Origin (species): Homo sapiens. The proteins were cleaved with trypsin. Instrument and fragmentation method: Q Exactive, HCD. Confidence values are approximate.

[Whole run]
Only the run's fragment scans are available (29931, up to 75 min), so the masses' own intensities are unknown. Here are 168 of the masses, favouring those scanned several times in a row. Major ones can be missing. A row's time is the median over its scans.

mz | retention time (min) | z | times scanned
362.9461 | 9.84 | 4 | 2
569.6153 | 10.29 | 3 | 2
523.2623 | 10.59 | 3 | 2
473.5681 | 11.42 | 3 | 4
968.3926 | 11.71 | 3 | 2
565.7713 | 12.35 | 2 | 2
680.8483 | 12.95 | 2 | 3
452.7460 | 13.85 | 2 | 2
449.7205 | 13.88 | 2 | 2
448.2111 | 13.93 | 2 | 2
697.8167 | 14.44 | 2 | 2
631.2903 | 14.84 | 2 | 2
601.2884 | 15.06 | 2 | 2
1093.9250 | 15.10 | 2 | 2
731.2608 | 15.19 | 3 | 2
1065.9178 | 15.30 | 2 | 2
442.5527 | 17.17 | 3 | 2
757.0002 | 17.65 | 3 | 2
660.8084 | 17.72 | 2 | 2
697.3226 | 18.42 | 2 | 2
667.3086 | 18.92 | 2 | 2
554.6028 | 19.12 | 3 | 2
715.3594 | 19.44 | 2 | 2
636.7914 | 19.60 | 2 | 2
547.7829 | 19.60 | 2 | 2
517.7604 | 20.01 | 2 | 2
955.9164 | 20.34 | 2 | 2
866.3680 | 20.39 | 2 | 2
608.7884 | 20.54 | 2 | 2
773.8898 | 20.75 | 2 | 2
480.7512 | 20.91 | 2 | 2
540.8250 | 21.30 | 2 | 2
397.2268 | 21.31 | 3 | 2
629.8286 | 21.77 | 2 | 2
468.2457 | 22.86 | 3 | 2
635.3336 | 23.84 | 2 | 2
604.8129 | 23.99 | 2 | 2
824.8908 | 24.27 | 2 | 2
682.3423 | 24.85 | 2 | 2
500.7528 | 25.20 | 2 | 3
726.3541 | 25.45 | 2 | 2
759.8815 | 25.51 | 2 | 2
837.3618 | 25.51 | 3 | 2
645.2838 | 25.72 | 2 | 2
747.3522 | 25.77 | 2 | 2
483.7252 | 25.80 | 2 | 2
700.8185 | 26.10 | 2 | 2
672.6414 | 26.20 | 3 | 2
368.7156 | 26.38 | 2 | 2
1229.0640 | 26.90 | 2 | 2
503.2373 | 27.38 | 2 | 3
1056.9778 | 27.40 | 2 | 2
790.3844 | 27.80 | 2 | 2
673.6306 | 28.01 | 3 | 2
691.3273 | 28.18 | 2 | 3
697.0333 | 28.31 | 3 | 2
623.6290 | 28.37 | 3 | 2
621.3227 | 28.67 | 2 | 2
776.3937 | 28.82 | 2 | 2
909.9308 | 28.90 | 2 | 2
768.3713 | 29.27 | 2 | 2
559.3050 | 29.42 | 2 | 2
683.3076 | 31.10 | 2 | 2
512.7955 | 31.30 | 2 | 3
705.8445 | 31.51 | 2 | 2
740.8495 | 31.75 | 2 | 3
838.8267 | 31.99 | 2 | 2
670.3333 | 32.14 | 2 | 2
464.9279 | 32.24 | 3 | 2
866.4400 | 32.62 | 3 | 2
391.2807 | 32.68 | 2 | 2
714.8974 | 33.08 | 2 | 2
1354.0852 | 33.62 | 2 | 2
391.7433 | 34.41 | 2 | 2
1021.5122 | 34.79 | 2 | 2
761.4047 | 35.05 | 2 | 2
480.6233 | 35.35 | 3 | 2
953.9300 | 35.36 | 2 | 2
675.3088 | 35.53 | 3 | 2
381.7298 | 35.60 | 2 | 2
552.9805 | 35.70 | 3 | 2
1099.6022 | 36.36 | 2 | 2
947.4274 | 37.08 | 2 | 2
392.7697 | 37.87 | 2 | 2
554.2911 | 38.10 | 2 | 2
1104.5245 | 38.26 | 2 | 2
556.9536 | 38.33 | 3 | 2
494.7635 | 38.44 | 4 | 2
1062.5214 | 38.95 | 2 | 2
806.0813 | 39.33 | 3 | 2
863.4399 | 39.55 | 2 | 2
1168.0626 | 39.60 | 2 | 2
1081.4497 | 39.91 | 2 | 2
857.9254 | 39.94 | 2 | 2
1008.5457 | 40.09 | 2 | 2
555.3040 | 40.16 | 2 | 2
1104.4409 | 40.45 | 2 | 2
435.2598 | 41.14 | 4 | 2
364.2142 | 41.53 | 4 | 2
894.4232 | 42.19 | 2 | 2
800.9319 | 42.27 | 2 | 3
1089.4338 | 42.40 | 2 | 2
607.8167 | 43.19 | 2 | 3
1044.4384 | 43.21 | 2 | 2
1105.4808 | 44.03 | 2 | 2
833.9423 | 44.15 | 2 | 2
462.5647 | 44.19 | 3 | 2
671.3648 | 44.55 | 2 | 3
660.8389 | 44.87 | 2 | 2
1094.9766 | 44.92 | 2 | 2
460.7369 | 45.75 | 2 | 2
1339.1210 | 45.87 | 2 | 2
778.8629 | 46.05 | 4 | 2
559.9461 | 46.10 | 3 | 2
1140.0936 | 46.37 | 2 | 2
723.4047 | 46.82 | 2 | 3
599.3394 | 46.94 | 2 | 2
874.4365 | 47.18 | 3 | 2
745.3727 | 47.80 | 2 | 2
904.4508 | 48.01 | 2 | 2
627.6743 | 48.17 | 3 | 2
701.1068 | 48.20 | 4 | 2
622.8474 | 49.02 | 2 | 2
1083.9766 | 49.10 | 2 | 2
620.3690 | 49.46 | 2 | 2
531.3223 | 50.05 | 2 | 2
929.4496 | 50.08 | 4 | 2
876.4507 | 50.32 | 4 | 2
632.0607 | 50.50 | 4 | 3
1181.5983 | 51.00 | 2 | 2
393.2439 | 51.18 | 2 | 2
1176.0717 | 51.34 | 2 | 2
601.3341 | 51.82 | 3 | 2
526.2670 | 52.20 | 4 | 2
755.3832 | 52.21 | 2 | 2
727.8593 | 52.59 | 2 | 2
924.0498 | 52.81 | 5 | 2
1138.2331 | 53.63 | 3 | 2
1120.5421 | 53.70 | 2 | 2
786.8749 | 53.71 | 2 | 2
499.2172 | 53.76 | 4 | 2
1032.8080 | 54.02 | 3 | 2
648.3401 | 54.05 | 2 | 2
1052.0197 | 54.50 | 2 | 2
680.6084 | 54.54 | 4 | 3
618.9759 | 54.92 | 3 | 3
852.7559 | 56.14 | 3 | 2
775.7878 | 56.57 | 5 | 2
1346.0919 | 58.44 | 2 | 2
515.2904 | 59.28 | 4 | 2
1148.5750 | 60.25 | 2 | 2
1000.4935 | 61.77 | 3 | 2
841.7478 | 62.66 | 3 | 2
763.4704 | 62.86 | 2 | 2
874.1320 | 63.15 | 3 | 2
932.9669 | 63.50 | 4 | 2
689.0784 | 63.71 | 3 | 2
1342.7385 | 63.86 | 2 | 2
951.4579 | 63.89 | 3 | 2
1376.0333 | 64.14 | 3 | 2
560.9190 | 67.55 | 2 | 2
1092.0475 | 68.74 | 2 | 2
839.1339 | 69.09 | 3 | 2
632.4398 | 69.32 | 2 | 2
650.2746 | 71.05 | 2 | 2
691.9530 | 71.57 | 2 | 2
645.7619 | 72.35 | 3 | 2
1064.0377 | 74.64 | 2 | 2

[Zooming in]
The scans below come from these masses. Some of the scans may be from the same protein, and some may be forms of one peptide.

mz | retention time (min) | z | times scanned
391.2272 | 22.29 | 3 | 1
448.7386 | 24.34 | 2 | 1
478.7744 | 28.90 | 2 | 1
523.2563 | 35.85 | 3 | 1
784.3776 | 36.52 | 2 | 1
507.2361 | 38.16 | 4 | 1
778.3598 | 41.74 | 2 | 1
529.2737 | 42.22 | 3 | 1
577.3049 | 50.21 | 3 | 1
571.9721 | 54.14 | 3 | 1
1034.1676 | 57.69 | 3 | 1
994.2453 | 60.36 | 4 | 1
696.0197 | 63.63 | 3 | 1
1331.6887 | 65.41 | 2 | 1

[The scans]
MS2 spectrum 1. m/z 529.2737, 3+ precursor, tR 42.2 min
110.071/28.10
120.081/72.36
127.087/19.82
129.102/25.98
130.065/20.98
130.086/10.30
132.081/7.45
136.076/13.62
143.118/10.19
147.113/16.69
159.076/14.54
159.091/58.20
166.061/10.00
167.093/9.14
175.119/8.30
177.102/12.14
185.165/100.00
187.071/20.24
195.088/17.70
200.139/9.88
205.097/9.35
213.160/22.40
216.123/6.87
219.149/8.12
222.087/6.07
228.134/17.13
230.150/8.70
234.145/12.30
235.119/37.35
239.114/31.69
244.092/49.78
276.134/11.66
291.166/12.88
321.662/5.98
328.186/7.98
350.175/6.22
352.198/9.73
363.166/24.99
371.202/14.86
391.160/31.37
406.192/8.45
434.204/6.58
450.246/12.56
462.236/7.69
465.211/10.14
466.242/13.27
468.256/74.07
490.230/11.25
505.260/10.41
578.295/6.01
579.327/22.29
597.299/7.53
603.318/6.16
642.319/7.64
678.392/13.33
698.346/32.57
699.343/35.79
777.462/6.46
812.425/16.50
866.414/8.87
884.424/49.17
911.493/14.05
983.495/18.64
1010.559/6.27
Top candidate: LVDAGFVWTEPHSK
ID confidence: confident
From: 60S ribosomal export protein NMD3 (NMD3, Q96D46)
Identified fragments: y1 (147.113) | y2 (234.145) | y3 (371.202) | y4 (468.256) | y5 (597.299) | y6 (698.346) | y7 (884.424) | y8 (983.495) | b2 (213.160) | b3 (328.186) | b6 (603.318) | y1-H2O (129.102) | y1-NH3 (130.086) | y3-H2O^2 (177.102) | y4-H2O (450.246) | y7-H2O (866.414) | y7-NH3^2 (434.204) | a2 (185.165) | internal DA-CO (159.076) | internal DA (187.071) | internal GF (205.097) | internal PH (235.119) | internal DAG (244.092) | internal AGF (276.134) | internal DAGF (391.160) | internal TEPH (465.211) | immonium H (110.071) | immonium F (120.081) | immonium W (159.091)

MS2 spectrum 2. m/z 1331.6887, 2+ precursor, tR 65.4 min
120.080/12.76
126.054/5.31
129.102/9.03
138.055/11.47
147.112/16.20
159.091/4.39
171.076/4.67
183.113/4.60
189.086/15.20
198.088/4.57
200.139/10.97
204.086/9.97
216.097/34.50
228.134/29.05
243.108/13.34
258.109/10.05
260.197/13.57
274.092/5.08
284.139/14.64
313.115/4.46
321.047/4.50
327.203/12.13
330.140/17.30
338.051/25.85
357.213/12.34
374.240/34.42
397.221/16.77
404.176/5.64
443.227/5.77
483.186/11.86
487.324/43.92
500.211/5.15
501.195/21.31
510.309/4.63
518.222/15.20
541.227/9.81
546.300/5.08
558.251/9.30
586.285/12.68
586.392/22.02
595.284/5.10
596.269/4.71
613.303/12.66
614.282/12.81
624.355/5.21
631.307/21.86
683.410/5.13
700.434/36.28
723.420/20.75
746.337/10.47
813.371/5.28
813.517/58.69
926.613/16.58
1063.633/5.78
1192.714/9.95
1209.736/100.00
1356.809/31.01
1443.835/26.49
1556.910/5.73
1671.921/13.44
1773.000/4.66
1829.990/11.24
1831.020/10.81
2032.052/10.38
Top candidate: STSQNLDSGTDLSFPWILNVLNLK
ID confidence: confident
From: Retinoblastoma-associated protein (RB1, P06400)
Identified fragments: y1 (147.112) | y2 (260.197) | y3 (374.240) | y4 (487.324) | y5 (586.392) | y6 (700.434) | y7 (813.517) | y8 (926.613) | y10 (1209.736) | y11 (1356.809) | y12 (1443.835) | y13 (1556.910) | y14 (1671.921) | y15 (1773.000) | y16 (1829.990) | y18 (2032.052) | b2 (189.086) | b4 (404.176) | b5 (518.222) | b6 (631.307) | b7 (746.337) | y1-H2O (129.102) | y3-NH3 (357.213) | y6-NH3 (683.410) | y10-NH3 (1192.714) | b2-H2O (171.076) | b3-H2O (258.109) | b5-H2O (500.211) | b5-NH3 (501.195) | b6-H2O (613.303) | b6-NH3 (614.282) | internal SQ-H2O (198.088) | internal NL-CO (200.139) | internal SQ (216.097) | internal NL (228.134) | internal QN (243.108) | internal PW (284.139) | internal LNV (327.203) | internal SQN (330.140) | internal PWI (397.221) | internal SQNL (443.227) | internal PWIL (510.309) | internal PWILNV (723.420) | immonium F (120.080) | immonium W (159.091)

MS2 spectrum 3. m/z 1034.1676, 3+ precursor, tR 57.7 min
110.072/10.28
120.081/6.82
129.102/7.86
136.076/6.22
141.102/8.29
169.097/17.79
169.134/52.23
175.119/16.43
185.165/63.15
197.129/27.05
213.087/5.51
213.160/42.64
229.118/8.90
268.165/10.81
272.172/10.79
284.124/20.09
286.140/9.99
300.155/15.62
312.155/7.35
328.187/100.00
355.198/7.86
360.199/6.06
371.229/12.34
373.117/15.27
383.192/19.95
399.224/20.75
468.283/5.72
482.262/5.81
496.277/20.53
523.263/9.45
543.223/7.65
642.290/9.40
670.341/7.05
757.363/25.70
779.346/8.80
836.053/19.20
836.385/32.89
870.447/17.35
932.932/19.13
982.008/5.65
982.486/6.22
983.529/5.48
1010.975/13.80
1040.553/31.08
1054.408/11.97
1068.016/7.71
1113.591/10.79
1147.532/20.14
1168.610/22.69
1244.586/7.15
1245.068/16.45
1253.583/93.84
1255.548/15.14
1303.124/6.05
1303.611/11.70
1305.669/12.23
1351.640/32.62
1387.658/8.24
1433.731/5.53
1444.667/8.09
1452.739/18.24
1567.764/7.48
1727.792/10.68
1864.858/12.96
Top candidate: VLDAPVPDC[Carbamidomethyl]LGVHC[Carbamidomethyl]DFHQGLLSFYNAR
ID confidence: confident
From: Fibronectin type III and SPRY domain-containing protein 1 (FSD1, Q9BTV5)
Identified fragments: y1 (175.119) | y3 (360.199) | y4 (523.263) | y6 (757.363) | y7 (870.447) | y8 (983.529) | y9 (1040.553) | y10 (1168.610) | y11 (1305.669) | y12 (1452.739) | y13 (1567.764) | y14 (1727.792) | y15 (1864.858) | y15^2 (932.932) | y17^2 (1010.975) | y19^2 (1147.532) | y21^2 (1253.583) | y23^2 (1351.640) | y25^2 (1444.667) | b2 (213.160) | b3 (328.187) | b4 (399.224) | b5 (496.277) | y21-NH3^2 (1245.068) | a2 (185.165) | a4 (371.229) | a5 (468.283) | internal AP-CO (141.102) | internal AP (169.097) | internal PV-CO (169.134) | internal PV (197.129) | internal PD (213.087) | internal LD (229.118) | internal APV (268.165) | internal DAP (284.124) | internal LDA (300.155) | internal VPD (312.155) | internal PDC[Carbamidomethyl] (373.117) | internal DAPV (383.192) | internal PDC[Carbamidomethyl]LG (543.223) | internal PDC[Carbamidomethyl]LGV (642.290) | immonium H (110.072) | immonium F (120.081) | immonium Y (136.076)

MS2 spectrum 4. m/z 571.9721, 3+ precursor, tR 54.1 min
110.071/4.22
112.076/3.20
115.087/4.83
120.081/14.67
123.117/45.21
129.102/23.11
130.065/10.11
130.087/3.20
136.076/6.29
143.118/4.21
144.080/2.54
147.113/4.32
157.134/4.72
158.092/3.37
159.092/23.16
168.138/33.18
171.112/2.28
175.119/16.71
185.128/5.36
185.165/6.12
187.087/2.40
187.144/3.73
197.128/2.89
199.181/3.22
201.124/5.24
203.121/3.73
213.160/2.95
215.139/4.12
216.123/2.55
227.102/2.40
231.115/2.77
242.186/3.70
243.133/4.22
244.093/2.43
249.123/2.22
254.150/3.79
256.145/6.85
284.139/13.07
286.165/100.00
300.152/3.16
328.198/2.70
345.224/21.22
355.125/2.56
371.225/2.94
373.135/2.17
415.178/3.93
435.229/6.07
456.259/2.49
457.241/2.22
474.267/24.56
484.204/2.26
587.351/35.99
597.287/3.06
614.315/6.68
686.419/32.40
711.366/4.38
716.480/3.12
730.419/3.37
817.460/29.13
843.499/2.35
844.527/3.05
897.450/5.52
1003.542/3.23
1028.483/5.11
Top candidate: LKEDQPWMVIEGIR
ID confidence: confident
From: Fibronectin type III and SPRY domain-containing protein 1 (FSD1, Q9BTV5)
Identified fragments: y1 (175.119) | y3 (345.224) | y4 (474.267) | y5 (587.351) | y6 (686.419) | y7 (817.460) | y8 (1003.542) | b2 (242.186) | b3 (371.225) | b5 (614.315) | b6 (711.366) | b7 (897.450) | b8 (1028.483) | y1-NH3 (158.092) | y3-NH3 (328.198) | y4-H2O (456.259) | y4-NH3 (457.241) | b5-NH3 (597.287) | internal EDQ-H2O (355.125) | internal EDQ (373.135) | internal PWM (415.178) | immonium W (159.092)

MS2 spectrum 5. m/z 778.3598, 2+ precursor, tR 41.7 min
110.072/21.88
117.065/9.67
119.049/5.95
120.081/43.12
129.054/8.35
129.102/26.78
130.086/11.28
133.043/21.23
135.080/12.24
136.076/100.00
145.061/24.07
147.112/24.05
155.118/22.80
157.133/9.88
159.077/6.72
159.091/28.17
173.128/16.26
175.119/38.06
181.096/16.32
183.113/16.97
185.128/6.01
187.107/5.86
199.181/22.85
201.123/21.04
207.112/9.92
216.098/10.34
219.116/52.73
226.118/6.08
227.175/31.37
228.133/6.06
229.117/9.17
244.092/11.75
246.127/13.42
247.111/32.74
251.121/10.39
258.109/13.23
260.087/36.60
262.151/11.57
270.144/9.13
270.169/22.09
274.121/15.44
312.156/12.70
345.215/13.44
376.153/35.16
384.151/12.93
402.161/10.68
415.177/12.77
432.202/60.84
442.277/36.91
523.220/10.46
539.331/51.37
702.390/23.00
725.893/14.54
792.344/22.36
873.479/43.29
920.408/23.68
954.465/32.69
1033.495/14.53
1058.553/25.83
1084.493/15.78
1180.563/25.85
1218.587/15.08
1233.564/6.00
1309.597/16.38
Top candidate: M[Oxidation]VEFLQC[Carbamidomethyl]TVPC[Carbamidomethyl]R
ID confidence: confident
From: 60S ribosomal export protein NMD3 (NMD3, Q96D46)
Identified fragments: y1 (175.119) | y3 (432.202) | y6 (792.344) | y7 (920.408) | y8 (1033.495) | y9 (1180.563) | y10 (1309.597) | b2 (247.111) | b3 (376.153) | b4 (523.220) | y3-NH3 (415.177) | b2-CH4SO (183.113) | b3-CH4SO (312.156) | a2 (219.116) | immonium F (120.081) | immonium C(cam) (133.043)

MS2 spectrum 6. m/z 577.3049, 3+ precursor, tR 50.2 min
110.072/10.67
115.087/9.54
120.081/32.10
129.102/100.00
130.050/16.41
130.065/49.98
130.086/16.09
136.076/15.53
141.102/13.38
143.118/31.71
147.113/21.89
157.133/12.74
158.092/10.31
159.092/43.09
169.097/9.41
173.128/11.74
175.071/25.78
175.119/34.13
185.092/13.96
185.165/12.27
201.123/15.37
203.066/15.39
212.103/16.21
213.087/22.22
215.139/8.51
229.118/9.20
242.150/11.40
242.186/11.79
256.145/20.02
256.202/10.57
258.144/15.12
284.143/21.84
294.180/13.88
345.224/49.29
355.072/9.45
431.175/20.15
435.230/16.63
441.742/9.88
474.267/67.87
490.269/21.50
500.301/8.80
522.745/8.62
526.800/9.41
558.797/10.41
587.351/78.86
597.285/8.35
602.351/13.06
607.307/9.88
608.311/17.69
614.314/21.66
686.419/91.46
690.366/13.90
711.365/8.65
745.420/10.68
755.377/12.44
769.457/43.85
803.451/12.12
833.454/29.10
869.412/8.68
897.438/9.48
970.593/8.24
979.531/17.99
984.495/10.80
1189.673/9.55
Compared with scan 4, the neutral mass is about 16.00 Da heavier. Shared peaks include scan 4's b5, b6, b7, y1, y3, y4, y5 and y6. Moved by the same mass: that scan's y7 to 833.454.
Top candidate: LKEDQPWM[Oxidation]VIEGIR
ID confidence: confident
From: Fibronectin type III and SPRY domain-containing protein 1 (FSD1, Q9BTV5)
Identified fragments: y1 (175.119) | y3 (345.224) | y4 (474.267) | y5 (587.351) | y5^2 (294.180) | y6 (686.419) | y7 (833.454) | y9^2 (558.797) | b2 (242.186) | b5 (614.314) | b6 (711.365) | b7 (897.438) | b8^2 (522.745) | y1-NH3 (158.092) | y7-CH4SO (769.457) | y9-CH4SO^2 (526.800) | b5-NH3 (597.285) | internal PWM[Oxidation] (431.175) | immonium W (159.092)

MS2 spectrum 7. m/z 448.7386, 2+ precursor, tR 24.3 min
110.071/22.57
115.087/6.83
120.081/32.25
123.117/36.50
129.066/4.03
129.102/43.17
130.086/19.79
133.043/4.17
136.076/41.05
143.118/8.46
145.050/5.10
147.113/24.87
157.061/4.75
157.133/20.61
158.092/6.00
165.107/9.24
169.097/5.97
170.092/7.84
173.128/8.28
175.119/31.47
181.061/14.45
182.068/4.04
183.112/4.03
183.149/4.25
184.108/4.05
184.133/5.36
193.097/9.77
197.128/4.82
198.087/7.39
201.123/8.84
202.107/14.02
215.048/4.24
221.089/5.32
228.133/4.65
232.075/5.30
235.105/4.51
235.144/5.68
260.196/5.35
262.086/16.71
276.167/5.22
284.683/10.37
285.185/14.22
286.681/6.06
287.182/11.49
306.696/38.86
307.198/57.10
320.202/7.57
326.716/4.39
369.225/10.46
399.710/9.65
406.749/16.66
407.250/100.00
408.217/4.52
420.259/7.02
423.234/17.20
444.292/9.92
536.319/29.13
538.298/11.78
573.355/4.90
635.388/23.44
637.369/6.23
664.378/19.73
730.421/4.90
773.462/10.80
Top candidate: NM[Oxidation]VLFTR
ID confidence: confident
From: Thymocyte nuclear protein 1 (THYN1, Q9P016)
Identified fragments: y1 (175.119) | y2 (276.167) | y3 (423.234) | y4 (536.319) | y5 (635.388) | b2 (262.086) | y1-NH3 (158.092) | b2-CH4SO (198.087) | immonium F (120.081)

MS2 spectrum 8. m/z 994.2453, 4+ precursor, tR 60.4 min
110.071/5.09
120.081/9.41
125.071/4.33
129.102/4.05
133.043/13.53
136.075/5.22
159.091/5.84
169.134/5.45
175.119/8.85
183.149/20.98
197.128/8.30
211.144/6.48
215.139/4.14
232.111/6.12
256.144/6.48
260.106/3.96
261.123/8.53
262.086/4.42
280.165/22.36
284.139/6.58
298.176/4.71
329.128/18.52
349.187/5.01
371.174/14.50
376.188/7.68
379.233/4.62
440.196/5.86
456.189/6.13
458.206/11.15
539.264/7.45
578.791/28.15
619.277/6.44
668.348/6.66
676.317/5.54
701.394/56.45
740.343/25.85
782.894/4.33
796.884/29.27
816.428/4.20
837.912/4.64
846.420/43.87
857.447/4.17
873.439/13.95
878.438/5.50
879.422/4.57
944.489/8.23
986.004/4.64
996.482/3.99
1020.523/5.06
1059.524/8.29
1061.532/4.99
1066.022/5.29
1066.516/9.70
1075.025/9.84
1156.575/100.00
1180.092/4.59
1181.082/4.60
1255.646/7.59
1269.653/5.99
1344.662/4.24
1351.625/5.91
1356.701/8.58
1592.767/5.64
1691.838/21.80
Top candidate: LLDHC[Carbamidomethyl]NSNHLFQIVPVTC[Carbamidomethyl]PIC[Carbamidomethyl]VSLPWGDPSQITR
ID confidence: fairly confident
From: E3 ubiquitin-protein ligase RNF138 (RNF138, Q8WVD3)
Identified fragments: y1 (175.119) | y6 (701.394) | y7 (816.428) | y8 (873.439) | y9 (1059.524) | y10 (1156.575) | y10^2 (578.791) | y11 (1269.653) | y12 (1356.701) | b11 (1351.625) | b11^2 (676.317) | b12^2 (740.343) | b13 (1592.767) | b13^2 (796.884) | b14 (1691.838) | b14^2 (846.420) | b16^2 (944.489) | b18^2 (1075.025) | b20^2 (1180.092) | b14-NH3^2 (837.912) | b17-H2O^2 (986.004) | b18-H2O^2 (1066.022) | b18-NH3^2 (1066.516) | internal VP-CO (169.134) | internal PI-CO (183.149) | internal VP (197.128) | internal PI (211.144) | internal IT (215.139) | internal C[Carbamidomethyl]V-CO (232.111) | internal PW-CO (256.144) | internal C[Carbamidomethyl]V (260.106) | internal TC[Carbamidomethyl] (262.086) | internal PVT-H2O (280.165) | internal PW (284.139) | internal PVT (298.176) | internal C[Carbamidomethyl]PI (371.174) | internal PWGD (456.189) | internal PVTC[Carbamidomethyl] (458.206) | internal PVTC[Carbamidomethyl]PI (668.348) | immonium H (110.071) | immonium F (120.081) | immonium C(cam) (133.043) | immonium W (159.091)

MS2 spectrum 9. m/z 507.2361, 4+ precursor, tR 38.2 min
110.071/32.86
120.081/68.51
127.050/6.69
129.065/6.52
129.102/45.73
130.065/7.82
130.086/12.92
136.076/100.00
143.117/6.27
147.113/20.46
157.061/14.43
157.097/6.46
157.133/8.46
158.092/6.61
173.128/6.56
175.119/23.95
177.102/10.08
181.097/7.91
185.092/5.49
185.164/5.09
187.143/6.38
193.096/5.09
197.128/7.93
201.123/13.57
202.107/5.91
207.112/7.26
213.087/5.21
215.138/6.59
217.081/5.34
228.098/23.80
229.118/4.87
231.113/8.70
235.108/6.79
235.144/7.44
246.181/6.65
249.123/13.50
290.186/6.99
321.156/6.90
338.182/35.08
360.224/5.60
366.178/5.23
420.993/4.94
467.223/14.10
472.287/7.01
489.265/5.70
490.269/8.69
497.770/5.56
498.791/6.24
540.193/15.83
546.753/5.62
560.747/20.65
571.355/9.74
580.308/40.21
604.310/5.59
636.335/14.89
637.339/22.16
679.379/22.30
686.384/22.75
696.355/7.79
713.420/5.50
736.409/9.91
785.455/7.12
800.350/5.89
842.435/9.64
Top candidate: M[Oxidation]PDEDSKIDHYVLEYR
ID confidence: fairly confident
From: Fibronectin type III and SPRY domain-containing protein 1 (FSD1, Q9BTV5)
Identified fragments: y1 (175.119) | y2 (338.182) | y3 (467.223) | y4 (580.308) | y5 (679.379) | y6 (842.435) | y9^2 (604.310) | y1-NH3 (158.092) | y2-NH3 (321.156) | b2-CH4SO (181.097) | b5-CH4SO (540.193) | internal IDH (366.178) | immonium H (110.071) | immonium Y (136.076)

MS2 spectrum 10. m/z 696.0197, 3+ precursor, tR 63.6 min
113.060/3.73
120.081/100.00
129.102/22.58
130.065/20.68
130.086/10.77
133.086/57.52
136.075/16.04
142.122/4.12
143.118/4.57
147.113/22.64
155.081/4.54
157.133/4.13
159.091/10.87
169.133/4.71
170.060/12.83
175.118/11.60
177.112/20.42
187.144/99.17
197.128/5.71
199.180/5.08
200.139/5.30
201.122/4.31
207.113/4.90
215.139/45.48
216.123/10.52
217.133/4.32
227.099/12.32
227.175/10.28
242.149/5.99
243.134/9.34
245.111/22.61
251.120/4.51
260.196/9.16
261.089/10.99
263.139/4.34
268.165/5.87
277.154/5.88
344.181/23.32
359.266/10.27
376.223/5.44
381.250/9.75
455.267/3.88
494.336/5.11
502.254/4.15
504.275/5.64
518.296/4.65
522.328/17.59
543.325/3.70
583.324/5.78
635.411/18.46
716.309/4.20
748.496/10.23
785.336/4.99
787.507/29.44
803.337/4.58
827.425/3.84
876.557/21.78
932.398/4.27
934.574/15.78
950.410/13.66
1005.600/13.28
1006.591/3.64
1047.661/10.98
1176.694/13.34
Top candidate: DKDDELSFMEGAIIYVIK
ID confidence: confident
From: Abl interactor 1 (ABI1, Q8IZP0)
Identified fragments: y1 (147.113) | y2 (260.196) | y3 (359.266) | y4 (522.328) | y5 (635.411) | y6 (748.496) | y8 (876.557) | y9 (1005.600) | b6 (716.309) | b7 (803.337) | b8 (950.410) | y1-H2O (129.102) | y1-NH3 (130.086) | b7-H2O (785.336) | b8-H2O (932.398) | internal GAI (242.149) | internal IYV (376.223) | immonium F (120.081) | immonium Y (136.075)

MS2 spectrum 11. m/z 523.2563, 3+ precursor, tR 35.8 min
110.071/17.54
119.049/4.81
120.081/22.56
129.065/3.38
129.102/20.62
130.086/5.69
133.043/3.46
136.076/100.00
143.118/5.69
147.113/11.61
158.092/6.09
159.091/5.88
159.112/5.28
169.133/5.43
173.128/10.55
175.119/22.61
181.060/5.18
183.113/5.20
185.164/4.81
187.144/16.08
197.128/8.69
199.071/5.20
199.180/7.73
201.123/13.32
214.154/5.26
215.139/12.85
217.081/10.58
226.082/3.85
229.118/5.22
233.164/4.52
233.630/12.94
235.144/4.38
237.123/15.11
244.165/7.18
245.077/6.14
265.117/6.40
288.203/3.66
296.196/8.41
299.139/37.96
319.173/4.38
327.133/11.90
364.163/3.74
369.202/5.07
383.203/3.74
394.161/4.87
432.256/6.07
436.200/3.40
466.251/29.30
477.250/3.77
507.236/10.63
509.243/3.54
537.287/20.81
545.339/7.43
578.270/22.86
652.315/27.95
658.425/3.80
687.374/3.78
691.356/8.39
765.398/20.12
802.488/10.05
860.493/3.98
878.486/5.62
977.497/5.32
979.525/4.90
Top candidate: TYELQNQLAAC[Carbamidomethyl]TR
ID confidence: confident
From: Fibronectin type III and SPRY domain-containing protein 1 (FSD1, Q9BTV5)
Identified fragments: y1 (175.119) | y3 (436.200) | y5 (578.270) | y6 (691.356) | y11^2 (652.315) | b2 (265.117) | b3 (394.161) | b4 (507.236) | y1-NH3 (158.092) | a2 (237.123) | immonium C(cam) (133.043) | immonium Y (136.076)

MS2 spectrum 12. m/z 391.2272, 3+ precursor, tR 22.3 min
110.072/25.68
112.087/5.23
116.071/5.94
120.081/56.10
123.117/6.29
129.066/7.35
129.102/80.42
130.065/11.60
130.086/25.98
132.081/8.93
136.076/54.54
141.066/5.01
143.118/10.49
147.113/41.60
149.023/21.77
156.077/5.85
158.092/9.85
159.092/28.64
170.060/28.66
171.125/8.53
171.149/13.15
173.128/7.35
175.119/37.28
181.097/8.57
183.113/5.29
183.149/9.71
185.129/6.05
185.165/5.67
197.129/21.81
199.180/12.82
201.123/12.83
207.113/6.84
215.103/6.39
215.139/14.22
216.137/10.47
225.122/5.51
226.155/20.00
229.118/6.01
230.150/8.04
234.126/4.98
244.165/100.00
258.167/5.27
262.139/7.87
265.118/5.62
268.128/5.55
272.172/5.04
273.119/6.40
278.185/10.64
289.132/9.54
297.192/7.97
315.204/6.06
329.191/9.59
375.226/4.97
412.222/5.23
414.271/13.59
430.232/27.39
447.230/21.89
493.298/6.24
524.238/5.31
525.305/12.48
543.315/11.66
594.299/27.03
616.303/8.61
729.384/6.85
Top candidate: SKVDISQGIPK
ID confidence: confident
From: 60S ribosomal export protein NMD3 (NMD3, Q96D46)
Identified fragments: y1 (147.113) | y2 (244.165) | y4 (414.271) | b2 (216.137) | b3 (315.204) | b4 (430.232) | b5 (543.315) | y1-H2O (129.102) | y1-NH3 (130.086) | y2-H2O (226.155) | b3-H2O (297.192) | b4-H2O (412.222) | b5-H2O (525.305) | internal SQG (273.119)

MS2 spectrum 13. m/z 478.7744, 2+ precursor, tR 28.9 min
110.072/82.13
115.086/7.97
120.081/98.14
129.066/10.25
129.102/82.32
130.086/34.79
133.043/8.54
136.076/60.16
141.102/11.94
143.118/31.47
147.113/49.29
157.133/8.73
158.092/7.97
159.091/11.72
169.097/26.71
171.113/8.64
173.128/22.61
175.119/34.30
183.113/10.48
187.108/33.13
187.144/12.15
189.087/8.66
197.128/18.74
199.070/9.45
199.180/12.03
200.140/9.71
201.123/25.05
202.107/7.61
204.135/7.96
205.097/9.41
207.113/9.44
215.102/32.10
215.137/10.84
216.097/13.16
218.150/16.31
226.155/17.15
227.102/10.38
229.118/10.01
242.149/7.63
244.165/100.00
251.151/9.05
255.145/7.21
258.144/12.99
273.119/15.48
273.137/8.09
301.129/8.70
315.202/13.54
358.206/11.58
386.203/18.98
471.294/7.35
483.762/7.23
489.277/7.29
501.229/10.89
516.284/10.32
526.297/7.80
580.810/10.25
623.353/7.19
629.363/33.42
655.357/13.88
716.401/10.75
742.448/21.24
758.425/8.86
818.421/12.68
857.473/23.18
Relative to scan 12, this peptide measures about 215.13 Da lighter. The peaks in common include scan 12's y1 and y2. Shifted by that mass: scan 12's b4 to 215.102 (b2 here).
Top candidate: VDISQGIPK
ID confidence: confident
From: 60S ribosomal export protein NMD3 (NMD3, Q96D46)
Identified fragments: y1 (147.113) | y2 (244.165) | y6 (629.363) | y7 (742.448) | y8 (857.473) | b2 (215.102) | y1-H2O (129.102) | y1-NH3 (130.086) | y2-H2O (226.155) | a2 (187.108) | internal SQG (273.119) | internal ISQG (386.203)

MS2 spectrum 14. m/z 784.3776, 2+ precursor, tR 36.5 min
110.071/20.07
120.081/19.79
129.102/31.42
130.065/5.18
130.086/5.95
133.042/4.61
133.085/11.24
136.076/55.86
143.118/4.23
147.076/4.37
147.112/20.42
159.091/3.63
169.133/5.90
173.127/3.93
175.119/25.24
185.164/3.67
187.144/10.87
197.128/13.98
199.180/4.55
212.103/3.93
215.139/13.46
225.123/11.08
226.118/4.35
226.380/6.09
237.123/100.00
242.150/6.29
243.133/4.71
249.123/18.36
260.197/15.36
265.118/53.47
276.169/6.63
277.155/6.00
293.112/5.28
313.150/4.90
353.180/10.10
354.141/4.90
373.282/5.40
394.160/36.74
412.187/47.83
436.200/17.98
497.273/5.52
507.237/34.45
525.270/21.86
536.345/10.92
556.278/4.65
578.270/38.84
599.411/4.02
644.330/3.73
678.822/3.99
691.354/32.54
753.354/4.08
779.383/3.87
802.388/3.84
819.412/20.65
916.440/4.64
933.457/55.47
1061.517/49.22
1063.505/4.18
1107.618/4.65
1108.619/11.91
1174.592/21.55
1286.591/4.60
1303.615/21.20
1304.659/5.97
The same neutral mass as scan 11, at another charge. Recurring here: scan 11's b2, b3, b4, y1, y3, y5 and y6.
Top candidate: TYELQNQLAAC[Carbamidomethyl]TR
ID confidence: confident
From: Fibronectin type III and SPRY domain-containing protein 1 (FSD1, Q9BTV5)
Identified fragments: y1 (175.119) | y2 (276.169) | y3 (436.200) | y5 (578.270) | y6 (691.354) | y7 (819.412) | y8 (933.457) | y10 (1174.592) | b2 (265.118) | b3 (394.160) | b4 (507.237) | b9 (1061.517) | y7-NH3 (802.388) | y8-NH3 (916.440) | a2 (237.123) | internal EL-CO (215.139) | internal EL-H2O (225.123) | internal LQ (242.150) | internal EL (243.133) | internal YE (293.112) | immonium C(cam) (133.042) | immonium Y (136.076)

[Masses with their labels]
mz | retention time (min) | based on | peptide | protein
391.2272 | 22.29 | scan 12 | SKVDISQGIPK | NMD3
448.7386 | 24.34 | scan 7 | NM[Oxidation]VLFTR | THYN1
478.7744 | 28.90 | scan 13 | VDISQGIPK | NMD3
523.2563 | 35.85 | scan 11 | TYELQNQLAAC[Carbamidomethyl]TR | FSD1
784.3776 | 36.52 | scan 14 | TYELQNQLAAC[Carbamidomethyl]TR | FSD1
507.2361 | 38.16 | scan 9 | M[Oxidation]PDEDSKIDHYVLEYR | FSD1
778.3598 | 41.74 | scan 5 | M[Oxidation]VEFLQC[Carbamidomethyl]TVPC[Carbamidomethyl]R | NMD3
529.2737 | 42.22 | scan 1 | LVDAGFVWTEPHSK | NMD3
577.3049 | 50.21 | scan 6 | LKEDQPWM[Oxidation]VIEGIR | FSD1
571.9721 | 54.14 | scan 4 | LKEDQPWMVIEGIR | FSD1
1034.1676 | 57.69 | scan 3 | VLDAPVPDC[Carbamidomethyl]LGVHC[Carbamidomethyl]DFHQGLLSFYNAR | FSD1
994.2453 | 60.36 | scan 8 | LLDHC[Carbamidomethyl]NSNHLFQIVPVTC[Carbamidomethyl]PIC[Carbamidomethyl]VSLPWGDPSQITR | RNF138
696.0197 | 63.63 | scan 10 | DKDDELSFMEGAIIYVIK | ABI1
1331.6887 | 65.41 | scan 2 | STSQNLDSGTDLSFPWILNVLNLK | RB1

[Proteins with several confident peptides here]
- Scans 1, 5, 12 and 13: 4 peptides of 60S ribosomal export protein NMD3 (NMD3, Q96D46). These scans cover residues 38-48, 95-108 and 208-219 of its 503 residues.
- Scans 3, 4, 6, 9, 11 and 14: 4 peptides of Fibronectin type III and SPRY domain-containing protein 1 (FSD1, Q9BTV5). These scans cover residues 77-89, 188-203, 213-226 and 413-439 of its 496 residues.